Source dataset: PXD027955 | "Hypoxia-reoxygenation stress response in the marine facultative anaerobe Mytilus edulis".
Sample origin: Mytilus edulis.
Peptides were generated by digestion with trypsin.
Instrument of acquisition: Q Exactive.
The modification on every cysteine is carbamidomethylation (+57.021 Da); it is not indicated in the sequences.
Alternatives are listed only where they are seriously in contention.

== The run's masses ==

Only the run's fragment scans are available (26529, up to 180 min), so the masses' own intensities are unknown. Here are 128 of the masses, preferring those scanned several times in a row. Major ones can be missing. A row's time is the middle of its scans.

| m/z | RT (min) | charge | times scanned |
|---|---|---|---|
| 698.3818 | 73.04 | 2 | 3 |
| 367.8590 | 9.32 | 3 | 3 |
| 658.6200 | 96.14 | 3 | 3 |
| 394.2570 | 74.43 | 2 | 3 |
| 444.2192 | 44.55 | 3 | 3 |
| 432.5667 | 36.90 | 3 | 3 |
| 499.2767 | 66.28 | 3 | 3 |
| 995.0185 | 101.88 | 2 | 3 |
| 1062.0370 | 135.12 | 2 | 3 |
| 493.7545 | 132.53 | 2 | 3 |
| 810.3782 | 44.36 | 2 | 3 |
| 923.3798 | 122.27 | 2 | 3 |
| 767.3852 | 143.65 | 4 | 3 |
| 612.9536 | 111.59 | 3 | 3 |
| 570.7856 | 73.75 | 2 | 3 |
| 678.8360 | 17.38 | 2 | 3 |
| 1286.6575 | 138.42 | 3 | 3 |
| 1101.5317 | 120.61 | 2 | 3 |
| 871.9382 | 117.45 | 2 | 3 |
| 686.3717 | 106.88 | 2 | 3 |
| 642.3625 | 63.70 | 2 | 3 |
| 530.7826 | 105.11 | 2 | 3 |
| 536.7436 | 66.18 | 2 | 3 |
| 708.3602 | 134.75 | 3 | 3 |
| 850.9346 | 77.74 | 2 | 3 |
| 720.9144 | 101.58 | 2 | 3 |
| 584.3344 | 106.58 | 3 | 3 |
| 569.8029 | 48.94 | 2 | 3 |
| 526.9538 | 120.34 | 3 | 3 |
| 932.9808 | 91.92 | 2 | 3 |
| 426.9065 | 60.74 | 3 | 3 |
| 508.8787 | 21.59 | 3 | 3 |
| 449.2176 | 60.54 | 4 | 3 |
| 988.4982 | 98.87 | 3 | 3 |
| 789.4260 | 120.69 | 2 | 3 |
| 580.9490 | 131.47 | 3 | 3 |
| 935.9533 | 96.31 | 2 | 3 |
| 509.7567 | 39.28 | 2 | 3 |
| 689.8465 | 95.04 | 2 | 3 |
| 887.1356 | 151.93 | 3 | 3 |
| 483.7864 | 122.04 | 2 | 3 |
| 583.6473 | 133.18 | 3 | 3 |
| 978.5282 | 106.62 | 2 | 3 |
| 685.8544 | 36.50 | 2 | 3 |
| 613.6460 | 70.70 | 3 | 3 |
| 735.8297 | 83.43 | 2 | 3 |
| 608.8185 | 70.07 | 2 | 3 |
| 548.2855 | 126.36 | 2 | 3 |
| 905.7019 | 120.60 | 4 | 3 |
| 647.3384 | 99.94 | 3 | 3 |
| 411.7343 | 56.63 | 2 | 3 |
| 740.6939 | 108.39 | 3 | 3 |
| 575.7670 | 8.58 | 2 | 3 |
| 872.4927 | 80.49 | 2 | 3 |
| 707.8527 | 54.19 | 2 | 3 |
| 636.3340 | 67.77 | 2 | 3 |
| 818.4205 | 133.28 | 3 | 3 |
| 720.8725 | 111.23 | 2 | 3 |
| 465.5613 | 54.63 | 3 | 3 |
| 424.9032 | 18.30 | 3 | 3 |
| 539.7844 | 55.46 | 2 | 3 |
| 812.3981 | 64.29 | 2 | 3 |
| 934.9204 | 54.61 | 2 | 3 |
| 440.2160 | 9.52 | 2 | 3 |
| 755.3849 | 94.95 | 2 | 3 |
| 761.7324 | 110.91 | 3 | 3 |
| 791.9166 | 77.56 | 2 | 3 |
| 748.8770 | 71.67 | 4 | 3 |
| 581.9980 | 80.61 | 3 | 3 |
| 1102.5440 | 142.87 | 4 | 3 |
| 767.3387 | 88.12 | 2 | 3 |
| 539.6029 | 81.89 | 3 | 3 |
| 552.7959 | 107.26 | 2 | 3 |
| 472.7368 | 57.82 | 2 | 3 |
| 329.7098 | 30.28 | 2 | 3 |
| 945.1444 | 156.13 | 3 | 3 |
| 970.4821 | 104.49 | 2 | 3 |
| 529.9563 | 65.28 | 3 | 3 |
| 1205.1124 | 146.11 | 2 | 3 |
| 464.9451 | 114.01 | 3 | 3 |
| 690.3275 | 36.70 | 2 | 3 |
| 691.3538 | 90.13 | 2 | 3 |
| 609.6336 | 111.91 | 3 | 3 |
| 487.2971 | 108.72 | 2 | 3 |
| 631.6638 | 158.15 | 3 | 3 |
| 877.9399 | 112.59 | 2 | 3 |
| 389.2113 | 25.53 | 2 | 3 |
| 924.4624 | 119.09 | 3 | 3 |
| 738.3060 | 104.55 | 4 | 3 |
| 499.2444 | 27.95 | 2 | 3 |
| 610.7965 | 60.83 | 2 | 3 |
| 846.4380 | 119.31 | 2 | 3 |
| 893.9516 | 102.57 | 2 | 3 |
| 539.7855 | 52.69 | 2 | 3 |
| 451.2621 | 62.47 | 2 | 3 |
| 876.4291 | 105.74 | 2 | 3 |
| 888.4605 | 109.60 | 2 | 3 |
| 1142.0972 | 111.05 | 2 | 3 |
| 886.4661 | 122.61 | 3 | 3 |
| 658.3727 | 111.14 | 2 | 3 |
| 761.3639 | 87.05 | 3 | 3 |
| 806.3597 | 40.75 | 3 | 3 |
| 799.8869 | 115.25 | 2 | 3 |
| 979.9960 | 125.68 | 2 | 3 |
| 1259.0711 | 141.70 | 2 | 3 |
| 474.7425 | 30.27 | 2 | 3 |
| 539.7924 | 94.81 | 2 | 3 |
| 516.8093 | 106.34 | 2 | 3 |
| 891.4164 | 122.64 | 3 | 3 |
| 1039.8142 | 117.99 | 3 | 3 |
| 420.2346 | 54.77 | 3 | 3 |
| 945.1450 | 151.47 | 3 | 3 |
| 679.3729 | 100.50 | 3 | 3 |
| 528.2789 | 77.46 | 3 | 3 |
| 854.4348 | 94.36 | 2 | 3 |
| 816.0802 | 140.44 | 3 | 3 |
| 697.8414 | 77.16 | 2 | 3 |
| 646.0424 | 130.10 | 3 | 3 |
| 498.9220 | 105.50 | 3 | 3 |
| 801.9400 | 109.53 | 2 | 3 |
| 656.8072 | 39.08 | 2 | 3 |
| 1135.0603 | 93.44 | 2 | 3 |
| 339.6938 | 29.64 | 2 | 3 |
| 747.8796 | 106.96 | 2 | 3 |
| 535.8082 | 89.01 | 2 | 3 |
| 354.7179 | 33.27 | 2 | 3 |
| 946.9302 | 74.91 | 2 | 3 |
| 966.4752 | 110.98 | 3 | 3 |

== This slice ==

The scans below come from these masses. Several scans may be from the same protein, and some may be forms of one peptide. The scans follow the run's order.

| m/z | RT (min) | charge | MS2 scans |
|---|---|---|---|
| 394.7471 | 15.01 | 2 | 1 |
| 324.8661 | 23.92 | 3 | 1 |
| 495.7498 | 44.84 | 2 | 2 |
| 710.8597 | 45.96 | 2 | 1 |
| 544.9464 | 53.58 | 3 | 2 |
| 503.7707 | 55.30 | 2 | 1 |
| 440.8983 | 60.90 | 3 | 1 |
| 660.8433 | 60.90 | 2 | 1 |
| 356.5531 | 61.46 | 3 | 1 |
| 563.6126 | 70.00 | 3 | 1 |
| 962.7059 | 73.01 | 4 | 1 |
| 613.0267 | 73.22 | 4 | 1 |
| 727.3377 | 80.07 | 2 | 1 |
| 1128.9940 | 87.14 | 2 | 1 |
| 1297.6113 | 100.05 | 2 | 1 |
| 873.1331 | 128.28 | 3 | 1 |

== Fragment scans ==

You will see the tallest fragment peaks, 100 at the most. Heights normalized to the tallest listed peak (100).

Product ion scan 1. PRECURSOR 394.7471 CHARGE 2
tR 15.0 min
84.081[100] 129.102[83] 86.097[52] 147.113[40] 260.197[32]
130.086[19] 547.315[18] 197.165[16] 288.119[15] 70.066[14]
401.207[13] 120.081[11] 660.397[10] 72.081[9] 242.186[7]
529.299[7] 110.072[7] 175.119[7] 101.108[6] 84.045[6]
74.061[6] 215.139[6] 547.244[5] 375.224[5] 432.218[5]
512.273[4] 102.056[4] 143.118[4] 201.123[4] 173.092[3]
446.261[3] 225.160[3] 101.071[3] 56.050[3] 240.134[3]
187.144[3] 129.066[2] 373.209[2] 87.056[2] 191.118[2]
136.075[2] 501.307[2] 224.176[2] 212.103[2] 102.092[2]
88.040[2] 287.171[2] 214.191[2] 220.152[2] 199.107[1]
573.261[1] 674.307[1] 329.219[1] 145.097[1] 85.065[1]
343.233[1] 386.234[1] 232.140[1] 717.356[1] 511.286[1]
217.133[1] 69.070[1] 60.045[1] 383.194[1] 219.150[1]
Identified fragments: 147.113: y1 +K; 260.197: y2 +L; 375.224: y3 +D; 446.261: y4 +A; 547.315: y5 +T; 660.397: y6 +I; 242.186: b2 +KI; 343.233: b3 +T; 529.299: b5 +AD; 129.102: y1-H2O; 130.086: y1-NH3; 224.176: b2-H2O; 225.160: b2-NH3; 511.286: b5-H2O; 512.273: b5-NH3; 101.108: a1; 214.191: a2; 501.307: a5; 386.234: prec-NH3²⁺; 288.119: int TAD; 74.061: imm. T; 84.081: imm. K-NH3; 86.097: imm. L/I; 88.040: imm. D
Sequence: KITADLK (near certain, 99%)
Source protein: MFN2 (MEDL_27245, A0A8S3RX23)

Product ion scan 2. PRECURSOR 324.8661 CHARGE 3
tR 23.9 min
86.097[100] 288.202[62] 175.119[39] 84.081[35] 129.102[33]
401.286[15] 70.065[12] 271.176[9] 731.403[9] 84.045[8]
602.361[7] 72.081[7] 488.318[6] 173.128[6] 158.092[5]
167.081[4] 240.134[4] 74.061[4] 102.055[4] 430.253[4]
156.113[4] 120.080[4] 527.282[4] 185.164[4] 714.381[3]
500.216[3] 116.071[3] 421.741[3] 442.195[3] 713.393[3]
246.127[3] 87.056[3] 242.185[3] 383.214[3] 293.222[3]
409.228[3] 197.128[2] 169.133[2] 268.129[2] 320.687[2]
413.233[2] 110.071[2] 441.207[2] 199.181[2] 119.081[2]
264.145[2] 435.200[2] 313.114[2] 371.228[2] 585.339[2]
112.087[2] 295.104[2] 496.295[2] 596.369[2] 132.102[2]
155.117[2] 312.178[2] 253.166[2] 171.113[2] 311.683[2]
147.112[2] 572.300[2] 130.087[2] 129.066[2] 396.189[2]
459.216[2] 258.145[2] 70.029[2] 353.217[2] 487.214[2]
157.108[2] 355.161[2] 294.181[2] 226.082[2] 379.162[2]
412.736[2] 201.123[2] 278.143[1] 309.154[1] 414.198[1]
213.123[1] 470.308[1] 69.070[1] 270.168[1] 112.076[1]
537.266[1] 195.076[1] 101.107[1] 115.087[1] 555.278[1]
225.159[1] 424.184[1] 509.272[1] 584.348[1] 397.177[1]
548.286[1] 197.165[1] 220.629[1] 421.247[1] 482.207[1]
Identified fragments: 175.119: y1 +R; 288.202: y2 +I; 401.286: y3 +L; 488.318: y4 +S; 602.361: y5 +N; 731.403: y6 +E; 430.253: y7²⁺ +K; 242.185: b2 +LK; 371.228: b3 +E; 572.300: b5 +NS; 157.108: y1-H2O; 158.092: y1-NH3; 271.176: y2-NH3; 470.308: y4-H2O; 584.348: y5-H2O; 585.339: y5-NH3; 713.393: y6-H2O; 714.381: y6-NH3; 421.247: y7-H2O²⁺; 421.741: y7-NH3²⁺; 225.159: b2-NH3; 353.217: b3-H2O; 555.278: b5-NH3; 278.143: b5-NH3²⁺; 173.128: int SL-CO; 201.123: int SL; 240.134: int KE-H2O; 258.145: int KE; 459.216: int KENS; 84.045: imm. E-H2O; 84.081: imm. K-NH3; 86.097: imm. L/I; 87.056: imm. N; 101.107: imm. K; 102.055: imm. E; 112.087: imm. R-NH3
Sequence: LKENSLIR (near certain, 99%)
Source protein: MFN2 (MEDL_27245, A0A8S3RX23)

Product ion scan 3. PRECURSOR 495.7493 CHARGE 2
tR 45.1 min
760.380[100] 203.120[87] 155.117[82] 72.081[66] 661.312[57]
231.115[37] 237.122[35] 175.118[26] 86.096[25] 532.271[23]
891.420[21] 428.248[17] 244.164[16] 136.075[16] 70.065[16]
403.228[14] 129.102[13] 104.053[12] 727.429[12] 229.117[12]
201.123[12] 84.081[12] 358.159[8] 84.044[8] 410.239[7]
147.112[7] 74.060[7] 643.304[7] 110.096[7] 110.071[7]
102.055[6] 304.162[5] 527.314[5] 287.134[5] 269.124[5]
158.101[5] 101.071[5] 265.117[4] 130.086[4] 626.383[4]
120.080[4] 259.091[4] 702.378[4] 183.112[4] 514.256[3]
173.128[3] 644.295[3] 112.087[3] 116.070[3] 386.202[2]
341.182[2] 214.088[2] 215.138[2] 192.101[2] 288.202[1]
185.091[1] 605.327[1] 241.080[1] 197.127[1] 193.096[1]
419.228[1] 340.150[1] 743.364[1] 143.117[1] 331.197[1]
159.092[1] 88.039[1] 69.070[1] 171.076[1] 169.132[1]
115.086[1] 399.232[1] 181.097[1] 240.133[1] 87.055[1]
Identified fragments: 175.118: y1 +R; 304.162: y2 +E; 403.228: y3 +V; 532.271: y4 +E; 661.312: y5 +E; 760.380: y6 +V; 891.420: y7 +M; 231.115: b2 +VM; 287.134: y2-NH3; 386.202: y3-NH3; 514.256: y4-H2O; 643.304: y5-H2O; 203.120: a2; 201.123: int VE-CO; 229.117: int VE; 241.080: int EE-H2O; 259.091: int EE; 340.150: int VEE-H2O; 358.159: int VEE; 72.081: imm. V; 84.044: imm. E-H2O; 102.055: imm. E; 104.053: imm. M; 112.087: imm. R-NH3
Sequence: VMVEEVER (near certain, 99%)
Source protein: MFN2 (MEDL_27245, A0A8S3RX23)

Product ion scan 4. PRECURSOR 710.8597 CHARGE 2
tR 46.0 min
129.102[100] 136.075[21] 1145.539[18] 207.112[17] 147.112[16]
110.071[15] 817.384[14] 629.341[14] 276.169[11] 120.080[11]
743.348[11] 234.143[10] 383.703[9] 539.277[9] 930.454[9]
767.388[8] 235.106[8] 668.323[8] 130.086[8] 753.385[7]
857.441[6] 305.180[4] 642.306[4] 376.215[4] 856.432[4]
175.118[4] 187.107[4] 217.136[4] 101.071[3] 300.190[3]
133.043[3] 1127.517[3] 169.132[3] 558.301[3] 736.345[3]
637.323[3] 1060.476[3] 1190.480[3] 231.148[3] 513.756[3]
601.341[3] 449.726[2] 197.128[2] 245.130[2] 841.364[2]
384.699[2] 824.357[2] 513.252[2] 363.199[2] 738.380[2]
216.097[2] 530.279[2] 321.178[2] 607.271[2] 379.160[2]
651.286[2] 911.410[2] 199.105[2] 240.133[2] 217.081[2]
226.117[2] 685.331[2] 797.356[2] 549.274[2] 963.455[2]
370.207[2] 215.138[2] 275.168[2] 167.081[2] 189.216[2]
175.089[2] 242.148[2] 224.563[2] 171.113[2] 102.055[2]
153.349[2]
Identified fragments: 147.112: y1 +K; 234.143: y2 +S; 305.180: y3 +A; 376.215: y4 +A; 539.277: y5 +Y; 668.323: y6 +E; 767.388: y7 +V; 930.454: y8 +Y; 1145.539: y10 +SQ; 637.323: y11²⁺ +K; 276.169: b2 +FK; 363.199: b3 +S; 753.385: b6 +QYV; 129.102: y1-H2O; 130.086: y1-NH3; 651.286: y6-NH3; 1127.517: y10-H2O; 379.160: int SQY; 101.071: imm. Q; 102.055: imm. E; 120.080: imm. F; 136.075: imm. Y
Sequence: FKSQYVEYAASK (near certain, 99%)
Source protein: MFN2 (MEDL_27245, A0A8S3RX23)

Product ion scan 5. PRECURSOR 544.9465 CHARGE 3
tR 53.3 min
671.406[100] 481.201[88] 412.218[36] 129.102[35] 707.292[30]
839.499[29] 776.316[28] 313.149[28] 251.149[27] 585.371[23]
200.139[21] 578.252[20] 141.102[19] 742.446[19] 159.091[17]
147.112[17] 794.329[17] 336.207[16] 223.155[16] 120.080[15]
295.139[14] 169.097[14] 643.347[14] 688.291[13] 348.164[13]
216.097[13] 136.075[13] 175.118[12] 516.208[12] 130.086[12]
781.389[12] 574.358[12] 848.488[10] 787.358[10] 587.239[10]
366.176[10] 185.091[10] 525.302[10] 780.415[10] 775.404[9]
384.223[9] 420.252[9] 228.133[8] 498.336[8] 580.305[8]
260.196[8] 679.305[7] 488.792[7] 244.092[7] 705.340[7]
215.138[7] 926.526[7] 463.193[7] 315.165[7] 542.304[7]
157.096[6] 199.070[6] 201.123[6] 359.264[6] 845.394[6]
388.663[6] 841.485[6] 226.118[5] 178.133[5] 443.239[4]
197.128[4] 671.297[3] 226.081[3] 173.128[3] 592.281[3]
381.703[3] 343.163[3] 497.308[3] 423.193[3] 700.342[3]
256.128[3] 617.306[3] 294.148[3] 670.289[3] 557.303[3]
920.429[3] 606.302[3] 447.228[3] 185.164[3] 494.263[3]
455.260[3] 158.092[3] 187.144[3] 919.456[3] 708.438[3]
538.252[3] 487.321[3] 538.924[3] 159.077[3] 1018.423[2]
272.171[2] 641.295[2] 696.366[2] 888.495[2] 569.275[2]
Identified fragments: 147.112: y1 +K; 260.196: y2 +I; 359.264: y3 +V; 487.321: y4 +Q; 574.358: y5 +S; 671.406: y6 +P; 336.207: y6²⁺; 742.446: y7 +A; 839.499: y8 +P; 420.252: y8²⁺; 926.526: y9 +S; 251.149: b2 +HL; 366.176: b3 +D; 481.201: b4 +D; 578.252: b5 +P; 707.292: b6 +E; 794.329: b7 +S; 129.102: y1-H2O; 130.086: y1-NH3; 348.164: b3-H2O; 463.193: b4-H2O; 776.316: b7-H2O; 388.663: b7-H2O²⁺; 223.155: a2; 679.305: a6; 141.102: int PA-CO; 157.096: int SP-CO; 169.097: int PA; 185.091: int SP; 200.139: int QV-CO; 216.097: int SQ; 228.133: int QV; 256.128: int SPA; 295.139: int PSQ-H2O; 313.149: int PSQ; 315.165: int SQV; 412.218: int PSQV; 525.302: int PSQVI; 580.305: int PAPSQV
Sequence: HLDDPESPAPSQVIK (near certain, 99%)
Source protein: Paraoxonase (MEDL_45552, A0A8S3THD7)

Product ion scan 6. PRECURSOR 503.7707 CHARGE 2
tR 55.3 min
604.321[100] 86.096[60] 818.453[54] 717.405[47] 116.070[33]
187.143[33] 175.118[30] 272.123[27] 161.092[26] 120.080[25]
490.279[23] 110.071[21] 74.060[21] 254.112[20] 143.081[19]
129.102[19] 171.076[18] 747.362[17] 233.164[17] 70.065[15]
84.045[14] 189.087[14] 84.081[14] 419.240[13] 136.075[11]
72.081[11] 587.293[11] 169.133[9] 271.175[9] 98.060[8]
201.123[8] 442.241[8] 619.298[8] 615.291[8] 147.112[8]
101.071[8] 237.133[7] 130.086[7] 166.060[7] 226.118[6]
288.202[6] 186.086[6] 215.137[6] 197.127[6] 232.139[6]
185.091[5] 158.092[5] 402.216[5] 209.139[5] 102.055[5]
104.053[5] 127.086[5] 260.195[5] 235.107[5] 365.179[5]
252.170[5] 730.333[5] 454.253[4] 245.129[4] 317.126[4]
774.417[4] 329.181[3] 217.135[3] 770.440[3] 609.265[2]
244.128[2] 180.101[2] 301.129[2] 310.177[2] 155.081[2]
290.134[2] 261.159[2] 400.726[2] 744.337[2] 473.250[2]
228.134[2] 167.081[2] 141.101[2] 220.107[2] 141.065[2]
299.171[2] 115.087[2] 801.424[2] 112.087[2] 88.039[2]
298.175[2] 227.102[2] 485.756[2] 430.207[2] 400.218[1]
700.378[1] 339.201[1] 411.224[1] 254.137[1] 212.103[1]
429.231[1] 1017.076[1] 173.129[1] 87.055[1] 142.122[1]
Identified fragments: 175.118: y1 +R; 288.202: y2 +L; 419.240: y3 +M; 490.279: y4 +A; 604.321: y5 +N; 717.405: y6 +I; 818.453: y7 +T; 189.087: b2 +ST; 290.134: b3 +T; 158.092: y1-NH3; 271.175: y2-NH3; 402.216: y3-NH3; 473.250: y4-NH3; 237.133: y4-NH3²⁺; 587.293: y5-NH3; 700.378: y6-NH3; 801.424: y7-NH3; 400.726: y7-H2O²⁺; 171.076: b2-H2O; 272.123: b3-H2O; 161.092: a2; 186.086: int NA; 187.143: int TI-CO; 197.127: int TI-H2O; 215.137: int TI; 217.135: int ML-CO; 228.134: int IN; 245.129: int ML; 299.171: int INA; 317.126: int NAM; 329.181: int TIN; 400.218: int TINA; 430.207: int INAM; 74.060: imm. T; 86.096: imm. L/I; 87.055: imm. N; 104.053: imm. M; 112.087: imm. R-NH3
Sequence: STTINAMLR (near certain, 99%)
Source protein: MFN2 (MEDL_27245, A0A8S3RX23)

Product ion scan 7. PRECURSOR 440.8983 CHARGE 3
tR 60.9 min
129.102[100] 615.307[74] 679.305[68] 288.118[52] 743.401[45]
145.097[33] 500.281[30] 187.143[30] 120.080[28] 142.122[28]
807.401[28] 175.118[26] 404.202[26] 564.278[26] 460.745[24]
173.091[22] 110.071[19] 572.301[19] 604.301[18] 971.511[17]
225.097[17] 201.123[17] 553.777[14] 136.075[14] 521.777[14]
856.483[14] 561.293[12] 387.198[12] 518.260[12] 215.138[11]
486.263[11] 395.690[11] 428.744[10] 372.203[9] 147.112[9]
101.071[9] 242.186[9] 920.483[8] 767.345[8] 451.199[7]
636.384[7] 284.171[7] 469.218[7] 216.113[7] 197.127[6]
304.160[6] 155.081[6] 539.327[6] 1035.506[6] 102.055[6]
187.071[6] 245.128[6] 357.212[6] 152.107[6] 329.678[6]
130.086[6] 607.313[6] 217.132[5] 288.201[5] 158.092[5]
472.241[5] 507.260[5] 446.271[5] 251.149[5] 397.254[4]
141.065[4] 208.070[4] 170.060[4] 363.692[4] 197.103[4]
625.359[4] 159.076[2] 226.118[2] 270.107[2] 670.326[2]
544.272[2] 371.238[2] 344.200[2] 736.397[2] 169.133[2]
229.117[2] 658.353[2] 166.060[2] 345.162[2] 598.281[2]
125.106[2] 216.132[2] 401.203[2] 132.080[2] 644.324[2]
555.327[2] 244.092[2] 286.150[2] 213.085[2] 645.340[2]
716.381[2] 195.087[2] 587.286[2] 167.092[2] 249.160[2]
Identified fragments: 175.118: y1 +R; 304.160: y2 +E; 451.199: y3 +M[+15.9949]; 564.278: y4 +I; 679.305: y5 +D; 807.401: y6 +K; 404.202: y6²⁺; 920.483: y7 +L; 460.745: y7²⁺; 1035.506: y8 +D; 518.260: y8²⁺; 553.777: y9²⁺ +A; 604.301: y10²⁺ +T; 215.138: b2 +IT; 401.203: b4 +AD; 158.092: y1-NH3; 286.150: y2-H2O; 387.198: y3-CH4SO; 500.281: y4-CH4SO; 615.307: y5-CH4SO; 743.401: y6-CH4SO; 372.203: y6-CH4SO²⁺; 395.690: y6-NH3²⁺; 856.483: y7-CH4SO; 428.744: y7-CH4SO²⁺; 971.511: y8-CH4SO; 486.263: y8-CH4SO²⁺; 521.777: y9-CH4SO²⁺; 572.301: y10-CH4SO²⁺; 197.127: b2-H2O; 187.143: a2; 270.107: int TAD-H2O; 288.118: int TAD; 357.212: int DLK; 472.241: int DLKD; 102.055: imm. E
Sequence: ITADLKDIM[+15.9949]ER (near certain, 99%)
Source protein: MFN2 (MEDL_27245, A0A8S3RX23)

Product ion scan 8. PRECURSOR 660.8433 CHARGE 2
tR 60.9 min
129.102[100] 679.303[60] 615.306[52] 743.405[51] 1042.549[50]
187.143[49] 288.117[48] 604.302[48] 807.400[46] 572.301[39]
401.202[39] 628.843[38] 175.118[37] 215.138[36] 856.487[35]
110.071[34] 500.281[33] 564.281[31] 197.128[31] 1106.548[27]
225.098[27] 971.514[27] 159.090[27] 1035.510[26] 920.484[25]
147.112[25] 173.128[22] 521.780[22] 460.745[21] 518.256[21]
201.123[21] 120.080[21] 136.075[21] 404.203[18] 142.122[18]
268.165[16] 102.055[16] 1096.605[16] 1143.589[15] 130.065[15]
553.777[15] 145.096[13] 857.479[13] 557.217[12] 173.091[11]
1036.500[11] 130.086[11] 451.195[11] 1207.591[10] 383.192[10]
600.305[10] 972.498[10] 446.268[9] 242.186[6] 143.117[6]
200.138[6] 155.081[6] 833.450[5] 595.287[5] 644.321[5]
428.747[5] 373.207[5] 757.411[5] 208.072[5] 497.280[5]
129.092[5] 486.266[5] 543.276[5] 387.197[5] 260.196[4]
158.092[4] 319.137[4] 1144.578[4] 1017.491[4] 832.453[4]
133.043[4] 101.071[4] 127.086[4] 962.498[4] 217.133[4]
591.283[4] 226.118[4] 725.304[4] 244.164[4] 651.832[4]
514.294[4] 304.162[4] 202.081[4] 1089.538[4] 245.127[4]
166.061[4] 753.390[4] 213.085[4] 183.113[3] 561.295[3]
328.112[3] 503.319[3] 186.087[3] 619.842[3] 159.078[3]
The same neutral mass as scan 7, at another charge and at about the same time. The peaks in common include scan 7's y6, y6²⁺, y7, y7²⁺, y8, y8²⁺, y9²⁺ and y10²⁺.
Identified fragments: 175.118: y1 +R; 304.162: y2 +E; 451.195: y3 +M[+15.9949]; 564.281: y4 +I; 679.303: y5 +D; 807.400: y6 +K; 404.203: y6²⁺; 920.484: y7 +L; 460.745: y7²⁺; 1035.510: y8 +D; 518.256: y8²⁺; 1106.548: y9 +A; 553.777: y9²⁺; 1207.591: y10 +T; 604.302: y10²⁺; 215.138: b2 +IT; 401.202: b4 +AD; 757.411: b7 +LKD; 158.092: y1-NH3; 387.197: y3-CH4SO; 500.281: y4-CH4SO; 615.306: y5-CH4SO; 743.405: y6-CH4SO; 856.487: y7-CH4SO; 428.747: y7-CH4SO²⁺; 971.514: y8-CH4SO; 1017.491: y8-H2O; 1042.549: y9-CH4SO; 521.780: y9-CH4SO²⁺; 1143.589: y10-CH4SO; 572.301: y10-CH4SO²⁺; 197.128: b2-H2O; 268.165: b3-H2O; 383.192: b4-H2O; 187.143: a2; 373.207: a4; 628.843: prec-CH4SO²⁺; 651.832: prec-H2O²⁺; 288.117: int TAD; 102.055: imm. E
Sequence: ITADLKDIM[+15.9949]ER (near certain, 99%)
Source protein: MFN2 (MEDL_27245, A0A8S3RX23)

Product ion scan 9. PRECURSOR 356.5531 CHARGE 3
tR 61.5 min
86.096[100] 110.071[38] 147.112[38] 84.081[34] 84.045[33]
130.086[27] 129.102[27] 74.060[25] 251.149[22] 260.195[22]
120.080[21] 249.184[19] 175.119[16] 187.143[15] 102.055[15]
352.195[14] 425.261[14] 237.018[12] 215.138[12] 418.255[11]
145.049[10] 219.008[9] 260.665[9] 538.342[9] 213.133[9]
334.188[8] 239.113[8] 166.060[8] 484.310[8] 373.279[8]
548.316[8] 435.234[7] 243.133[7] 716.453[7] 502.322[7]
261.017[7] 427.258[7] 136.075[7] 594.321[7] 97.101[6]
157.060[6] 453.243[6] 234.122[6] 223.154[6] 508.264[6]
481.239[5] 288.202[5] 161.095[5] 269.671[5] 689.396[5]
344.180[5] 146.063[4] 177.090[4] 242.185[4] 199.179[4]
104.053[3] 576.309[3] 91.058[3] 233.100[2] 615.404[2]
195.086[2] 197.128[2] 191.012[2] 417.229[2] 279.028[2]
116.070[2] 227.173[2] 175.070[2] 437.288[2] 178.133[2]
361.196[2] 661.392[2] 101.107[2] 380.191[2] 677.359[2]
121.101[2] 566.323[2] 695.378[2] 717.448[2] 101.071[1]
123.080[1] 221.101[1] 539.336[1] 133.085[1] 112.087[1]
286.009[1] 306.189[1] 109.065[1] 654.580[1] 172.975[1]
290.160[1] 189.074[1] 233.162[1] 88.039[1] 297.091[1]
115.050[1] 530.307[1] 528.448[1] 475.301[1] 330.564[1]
Identified fragments: 147.112: y1 +K; 74.060: y1²⁺; 260.195: y2 +L; 373.279: y3 +I; 187.143: y3²⁺; 502.322: y4 +E; 615.404: y5 +L; 716.453: y6 +T; 427.258: y7²⁺ +H; 215.138: b2 +TL; 352.195: b3 +H; 453.243: b4 +T; 566.323: b5 +L; 129.102: y1-H2O; 130.086: y1-NH3; 242.185: y2-H2O; 484.310: y4-H2O; 418.255: y7-H2O²⁺; 197.128: b2-H2O; 334.188: b3-H2O; 435.234: b4-H2O; 548.316: b5-H2O; 677.359: b6-H2O; 199.179: int IL-CO; 221.101: int HT-H2O; 223.154: int LH-CO; 227.173: int IL; 239.113: int HT; 243.133: int LE; 251.149: int LH; 344.180: int TLE; 481.239: int HTLE; 84.045: imm. E-H2O; 84.081: imm. K-NH3; 86.096: imm. L/I; 101.107: imm. K; 102.055: imm. E; 110.071: imm. H
Sequence: TLHTLEILK (near certain, 99%)
Source protein: Paraoxonase (MEDL_45552, A0A8S3THD7)

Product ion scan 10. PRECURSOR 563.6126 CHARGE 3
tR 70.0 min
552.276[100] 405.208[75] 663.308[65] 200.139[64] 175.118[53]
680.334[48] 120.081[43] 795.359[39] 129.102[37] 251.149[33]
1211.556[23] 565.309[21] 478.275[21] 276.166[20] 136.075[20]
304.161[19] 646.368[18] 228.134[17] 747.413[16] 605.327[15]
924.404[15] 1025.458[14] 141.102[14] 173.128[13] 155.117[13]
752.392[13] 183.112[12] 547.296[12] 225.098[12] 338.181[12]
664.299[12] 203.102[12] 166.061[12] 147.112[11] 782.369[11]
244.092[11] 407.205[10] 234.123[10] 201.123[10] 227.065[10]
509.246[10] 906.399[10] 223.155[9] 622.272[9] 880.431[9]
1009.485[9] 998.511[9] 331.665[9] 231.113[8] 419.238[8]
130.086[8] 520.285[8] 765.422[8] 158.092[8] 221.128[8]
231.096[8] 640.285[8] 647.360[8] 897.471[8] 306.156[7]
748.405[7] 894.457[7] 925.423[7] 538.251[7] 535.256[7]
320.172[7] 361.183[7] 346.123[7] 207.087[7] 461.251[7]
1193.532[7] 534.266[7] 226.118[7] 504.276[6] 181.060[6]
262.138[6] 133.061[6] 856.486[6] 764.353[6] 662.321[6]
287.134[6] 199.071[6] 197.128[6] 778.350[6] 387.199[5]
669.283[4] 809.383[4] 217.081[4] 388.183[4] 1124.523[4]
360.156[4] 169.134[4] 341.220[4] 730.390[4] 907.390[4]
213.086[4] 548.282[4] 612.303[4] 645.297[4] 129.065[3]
Identified fragments: 175.118: y1 +R; 304.161: y2 +E; 405.208: y3 +T; 552.276: y4 +F; 680.334: y5 +Q; 795.359: y6 +D; 924.404: y7 +E; 1025.458: y8 +T; 1124.523: y9 +V; 1211.556: y10 +S; 228.134: b2 +NI; 341.220: b3 +I; 478.275: b4 +H; 565.309: b5 +S; 765.422: b7 +VT; 894.457: b8 +E; 1009.485: b9 +D; 158.092: y1-NH3; 287.134: y2-NH3; 387.199: y3-H2O; 388.183: y3-NH3; 534.266: y4-H2O; 535.256: y4-NH3; 662.321: y5-H2O; 663.308: y5-NH3; 331.665: y5-H2O²⁺; 906.399: y7-H2O; 1193.532: y10-H2O; 461.251: b4-NH3; 547.296: b5-H2O; 548.282: b5-NH3; 646.368: b6-H2O; 747.413: b7-H2O; 748.405: b7-NH3; 200.139: a2; 173.128: int VT-CO; 183.112: int VT-H2O; 201.123: int VT; 203.102: int TE-CO; 207.087: int HS-H2O; 213.086: int TE-H2O; 223.155: int IH-CO; 225.098: int HS; 231.096: int TE; 244.092: int DQ; 251.149: int IH; 320.172: int IHS-H2O; 338.181: int IHS; 346.123: int TED; 120.081: imm. F
Sequence: NIIHSVTEDQFTER (near certain, 99%)
Source protein: Phosphatase and actin regulator (MEDL_6413, A0A8S3Q2Z7)

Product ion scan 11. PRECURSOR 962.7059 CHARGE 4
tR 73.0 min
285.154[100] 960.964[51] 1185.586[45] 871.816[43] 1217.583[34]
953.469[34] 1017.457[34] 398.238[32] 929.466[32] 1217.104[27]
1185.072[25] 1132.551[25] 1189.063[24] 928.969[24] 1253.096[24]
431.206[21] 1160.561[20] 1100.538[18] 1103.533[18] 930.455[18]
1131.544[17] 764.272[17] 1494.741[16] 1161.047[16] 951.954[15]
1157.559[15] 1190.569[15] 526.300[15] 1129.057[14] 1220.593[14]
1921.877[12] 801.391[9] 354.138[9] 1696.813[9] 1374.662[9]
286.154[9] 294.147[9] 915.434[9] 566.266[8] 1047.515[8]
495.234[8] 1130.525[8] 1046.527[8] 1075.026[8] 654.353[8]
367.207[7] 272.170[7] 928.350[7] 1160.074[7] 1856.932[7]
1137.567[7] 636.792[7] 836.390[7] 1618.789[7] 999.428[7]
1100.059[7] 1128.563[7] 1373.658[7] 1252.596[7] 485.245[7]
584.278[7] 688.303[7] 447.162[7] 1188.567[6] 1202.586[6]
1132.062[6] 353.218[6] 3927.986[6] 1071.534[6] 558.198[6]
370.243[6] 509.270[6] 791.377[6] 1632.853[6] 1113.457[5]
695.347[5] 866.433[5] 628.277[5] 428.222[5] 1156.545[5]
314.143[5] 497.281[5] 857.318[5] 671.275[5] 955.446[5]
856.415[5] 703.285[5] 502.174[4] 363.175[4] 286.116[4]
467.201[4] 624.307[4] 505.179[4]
Identified fragments: -
Sequence: no peptide assigned

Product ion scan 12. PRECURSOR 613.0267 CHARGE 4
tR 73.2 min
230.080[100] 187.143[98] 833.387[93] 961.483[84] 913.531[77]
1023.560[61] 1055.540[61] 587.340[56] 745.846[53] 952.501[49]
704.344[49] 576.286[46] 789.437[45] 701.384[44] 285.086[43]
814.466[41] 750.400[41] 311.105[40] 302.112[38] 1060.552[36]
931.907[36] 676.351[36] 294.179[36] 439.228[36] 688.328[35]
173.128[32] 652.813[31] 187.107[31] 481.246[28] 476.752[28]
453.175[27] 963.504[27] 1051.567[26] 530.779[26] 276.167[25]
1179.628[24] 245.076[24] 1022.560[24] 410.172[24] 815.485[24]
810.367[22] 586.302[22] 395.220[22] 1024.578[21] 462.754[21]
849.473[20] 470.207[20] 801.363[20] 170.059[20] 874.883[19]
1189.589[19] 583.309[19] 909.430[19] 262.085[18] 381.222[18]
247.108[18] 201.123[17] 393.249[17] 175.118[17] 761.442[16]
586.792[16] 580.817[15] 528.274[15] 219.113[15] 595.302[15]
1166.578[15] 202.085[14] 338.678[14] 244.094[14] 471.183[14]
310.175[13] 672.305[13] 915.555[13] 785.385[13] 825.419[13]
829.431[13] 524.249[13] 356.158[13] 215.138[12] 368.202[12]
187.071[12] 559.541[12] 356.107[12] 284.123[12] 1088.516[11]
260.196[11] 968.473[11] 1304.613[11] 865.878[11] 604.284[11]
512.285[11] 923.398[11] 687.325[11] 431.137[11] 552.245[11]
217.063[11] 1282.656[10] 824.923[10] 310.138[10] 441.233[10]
Identified fragments: 175.118: y1 +R; 276.167: y2 +T; 439.228: y3 +Y; 576.286: y4 +H; 704.344: y5 +Q; 833.387: y6 +E; 961.483: y7 +K; 481.246: y7²⁺; 1060.552: y8 +V; 530.779: y8²⁺; 1189.589: y9 +E; 595.302: y9²⁺; 1304.613: y10 +D; 652.813: y10²⁺; 688.328: y11²⁺ +A; 745.846: y12²⁺ +D; 810.367: y13²⁺ +E; 874.883: y14²⁺ +E; 931.907: y15²⁺ +N; 302.112: b2 +WD; 687.325: y5-NH3; 586.792: y9-NH3²⁺; 801.363: y13-H2O²⁺; 865.878: y14-H2O²⁺; 923.398: y15-NH3²⁺; 470.207: b4-H2O; 431.137: int EDAD
Sequence: WDVSVNEEDADEVKEQHYTR (near certain, 99%)
Source protein: MFN2 (MEDL_27245, A0A8S3RX23)

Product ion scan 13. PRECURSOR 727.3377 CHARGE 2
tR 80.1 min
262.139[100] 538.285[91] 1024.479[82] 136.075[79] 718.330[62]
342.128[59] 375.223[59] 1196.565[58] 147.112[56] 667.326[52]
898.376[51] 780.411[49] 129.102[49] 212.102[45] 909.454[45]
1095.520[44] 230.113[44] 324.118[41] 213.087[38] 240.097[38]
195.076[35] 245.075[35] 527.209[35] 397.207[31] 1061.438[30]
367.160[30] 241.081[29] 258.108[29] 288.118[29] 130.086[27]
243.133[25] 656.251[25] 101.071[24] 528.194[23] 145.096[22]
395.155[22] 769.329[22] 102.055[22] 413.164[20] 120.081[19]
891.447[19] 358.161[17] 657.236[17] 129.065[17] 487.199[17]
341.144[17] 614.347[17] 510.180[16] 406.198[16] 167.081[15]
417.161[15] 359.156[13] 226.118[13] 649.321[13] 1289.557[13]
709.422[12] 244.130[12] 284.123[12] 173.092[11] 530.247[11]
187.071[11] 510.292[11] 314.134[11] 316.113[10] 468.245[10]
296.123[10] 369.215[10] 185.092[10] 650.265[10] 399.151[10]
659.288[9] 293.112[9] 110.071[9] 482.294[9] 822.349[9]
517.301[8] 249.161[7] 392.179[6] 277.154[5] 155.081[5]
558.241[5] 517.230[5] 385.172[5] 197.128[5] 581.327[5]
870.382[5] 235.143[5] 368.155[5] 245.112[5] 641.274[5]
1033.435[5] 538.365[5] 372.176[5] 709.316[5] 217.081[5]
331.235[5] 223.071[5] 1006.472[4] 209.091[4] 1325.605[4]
Identified fragments: 147.112: y1 +K; 262.139: y2 +D; 375.223: y3 +L; 538.285: y4 +Y; 667.326: y5 +E; 780.411: y6 +L; 909.454: y7 +E; 1024.479: y8 +D; 1095.520: y9 +A; 1196.565: y10 +T; 1325.605: y11 +E; 258.108: b2 +QE; 359.156: b3 +T; 129.102: y1-H2O; 130.086: y1-NH3; 244.130: y2-H2O; 245.112: y2-NH3; 649.321: y5-H2O; 891.447: y7-H2O; 1006.472: y8-H2O; 240.097: b2-H2O; 241.081: b2-NH3; 341.144: b3-H2O; 342.128: b3-NH3; 413.164: b4-NH3; 527.209: b5-H2O; 528.194: b5-NH3; 656.251: b6-H2O; 657.236: b6-NH3; 769.329: b7-H2O; 898.376: b8-H2O; 1061.438: b9-H2O; 1289.557: b11-H2O; 101.071: a1; 230.113: a2; 718.330: prec-H2O²⁺; 145.096: int TA-CO; 155.081: int TA-H2O; 173.092: int TA; 187.071: int AD; 217.081: int DE-CO; 243.133: int EL; 245.075: int DE; 249.161: int YL-CO; 277.154: int YL; 288.118: int TAD; 293.112: int EY; 316.113: int ADE; 358.161: int DEL; 372.176: int ELE; 392.179: int YLD; 406.198: int LEY; 417.161: int ETAD; 487.199: int DELE; 102.055: imm. E; 136.075: imm. Y
Sequence: QETADELEYLDK (near certain, 99%)
Source protein: MFN2 (MEDL_27245, A0A8S3RX23)

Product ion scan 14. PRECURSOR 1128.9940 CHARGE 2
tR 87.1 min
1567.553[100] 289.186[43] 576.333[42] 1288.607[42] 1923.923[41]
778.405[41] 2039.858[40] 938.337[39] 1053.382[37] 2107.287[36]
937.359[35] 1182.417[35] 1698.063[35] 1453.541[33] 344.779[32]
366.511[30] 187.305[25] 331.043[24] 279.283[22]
Identified fragments: 289.186: y3 +AAK; 576.333: y6 +SSL; 937.359: b7; 1567.553: b12
Sequence: YRDDEEEDEEQELSSLAAK as its M+1 isotope (toss-up, 60%)
Source protein: Phosphatase and actin regulator (MEDL_6413, A0A8S3Q2Z7), if the peptide is right

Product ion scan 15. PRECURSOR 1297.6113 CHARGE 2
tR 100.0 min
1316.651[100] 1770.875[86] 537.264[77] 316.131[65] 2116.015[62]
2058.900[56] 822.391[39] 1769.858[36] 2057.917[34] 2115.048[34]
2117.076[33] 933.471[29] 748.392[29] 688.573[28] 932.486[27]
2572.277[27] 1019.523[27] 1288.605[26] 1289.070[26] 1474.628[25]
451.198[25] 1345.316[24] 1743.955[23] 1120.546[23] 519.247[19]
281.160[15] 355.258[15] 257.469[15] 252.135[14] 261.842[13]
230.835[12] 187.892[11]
Identified fragments: -
Sequence: none found

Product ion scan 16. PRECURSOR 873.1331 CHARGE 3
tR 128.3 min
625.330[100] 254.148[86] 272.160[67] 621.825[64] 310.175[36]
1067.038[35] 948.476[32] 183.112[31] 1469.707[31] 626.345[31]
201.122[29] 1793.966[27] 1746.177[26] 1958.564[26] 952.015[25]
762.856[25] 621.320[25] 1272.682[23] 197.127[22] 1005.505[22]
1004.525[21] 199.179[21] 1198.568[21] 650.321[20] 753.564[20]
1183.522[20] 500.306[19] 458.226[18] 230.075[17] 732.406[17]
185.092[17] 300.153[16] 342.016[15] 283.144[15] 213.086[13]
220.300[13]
Identified fragments: 310.175: y2 +YK; 952.015: y16²⁺; 1067.038: y18²⁺ +DD; 201.122: b2 +LS; 272.160: b3 +A; 1004.525: b18²⁺; 183.112: b2-H2O; 254.148: b3-H2O
Sequence: LSALVDDFARPFHPDNLVLSVYK as its M+1 isotope (very likely, 90%)
Source protein: MFN2 (MEDL_27245, A0A8S3RX23)

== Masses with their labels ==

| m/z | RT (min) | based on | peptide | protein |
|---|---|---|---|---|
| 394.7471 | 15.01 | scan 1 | KITADLK | MFN2 (A0A8S3RX23) |
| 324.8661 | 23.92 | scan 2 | LKENSLIR | MFN2 (A0A8S3RX23) |
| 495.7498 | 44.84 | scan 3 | VMVEEVER | MFN2 (A0A8S3RX23) |
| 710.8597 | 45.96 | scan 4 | FKSQYVEYAASK | MFN2 (A0A8S3RX23) |
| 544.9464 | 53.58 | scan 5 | HLDDPESPAPSQVIK | Paraoxonase (A0A8S3THD7) |
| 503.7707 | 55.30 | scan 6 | STTINAMLR | MFN2 (A0A8S3RX23) |
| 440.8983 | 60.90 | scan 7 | ITADLKDIM[+15.9949]ER | MFN2 (A0A8S3RX23) |
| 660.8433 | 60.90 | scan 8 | ITADLKDIM[+15.9949]ER | MFN2 (A0A8S3RX23) |
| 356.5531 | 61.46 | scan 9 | TLHTLEILK | Paraoxonase (A0A8S3THD7) |
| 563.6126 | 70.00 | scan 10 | NIIHSVTEDQFTER | Phosphatase and actin regulator (A0A8S3Q2Z7) |
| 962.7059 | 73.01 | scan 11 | not assigned | - |
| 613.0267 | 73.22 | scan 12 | WDVSVNEEDADEVKEQHYTR | MFN2 (A0A8S3RX23) |
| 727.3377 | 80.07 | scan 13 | QETADELEYLDK | MFN2 (A0A8S3RX23) |
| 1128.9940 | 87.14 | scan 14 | YRDDEEEDEEQELSSLAAK as its M+1 isotope (uncertain) | Phosphatase and actin regulator (A0A8S3Q2Z7), if the peptide is right |
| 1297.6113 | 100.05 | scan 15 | not assigned | - |
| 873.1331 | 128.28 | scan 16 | LSALVDDFARPFHPDNLVLSVYK as its M+1 isotope | MFN2 (A0A8S3RX23) |

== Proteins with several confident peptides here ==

- Scans 1, 2, 3, 4, 6, 7, 8, 12, 13 and 16: 9 peptides of MFN2 (MEDL_27245, A0A8S3RX23). These scans cover residues 126-134, 188-195, 262-281, 368-379, 396-407, 422-429, 442-464 and 600-611 of its 756 residues.
- Scans 5 and 9: 2 peptides of Paraoxonase (MEDL_45552, A0A8S3THD7). These scans cover residues 21-29 and 296-310 of its 363 residues.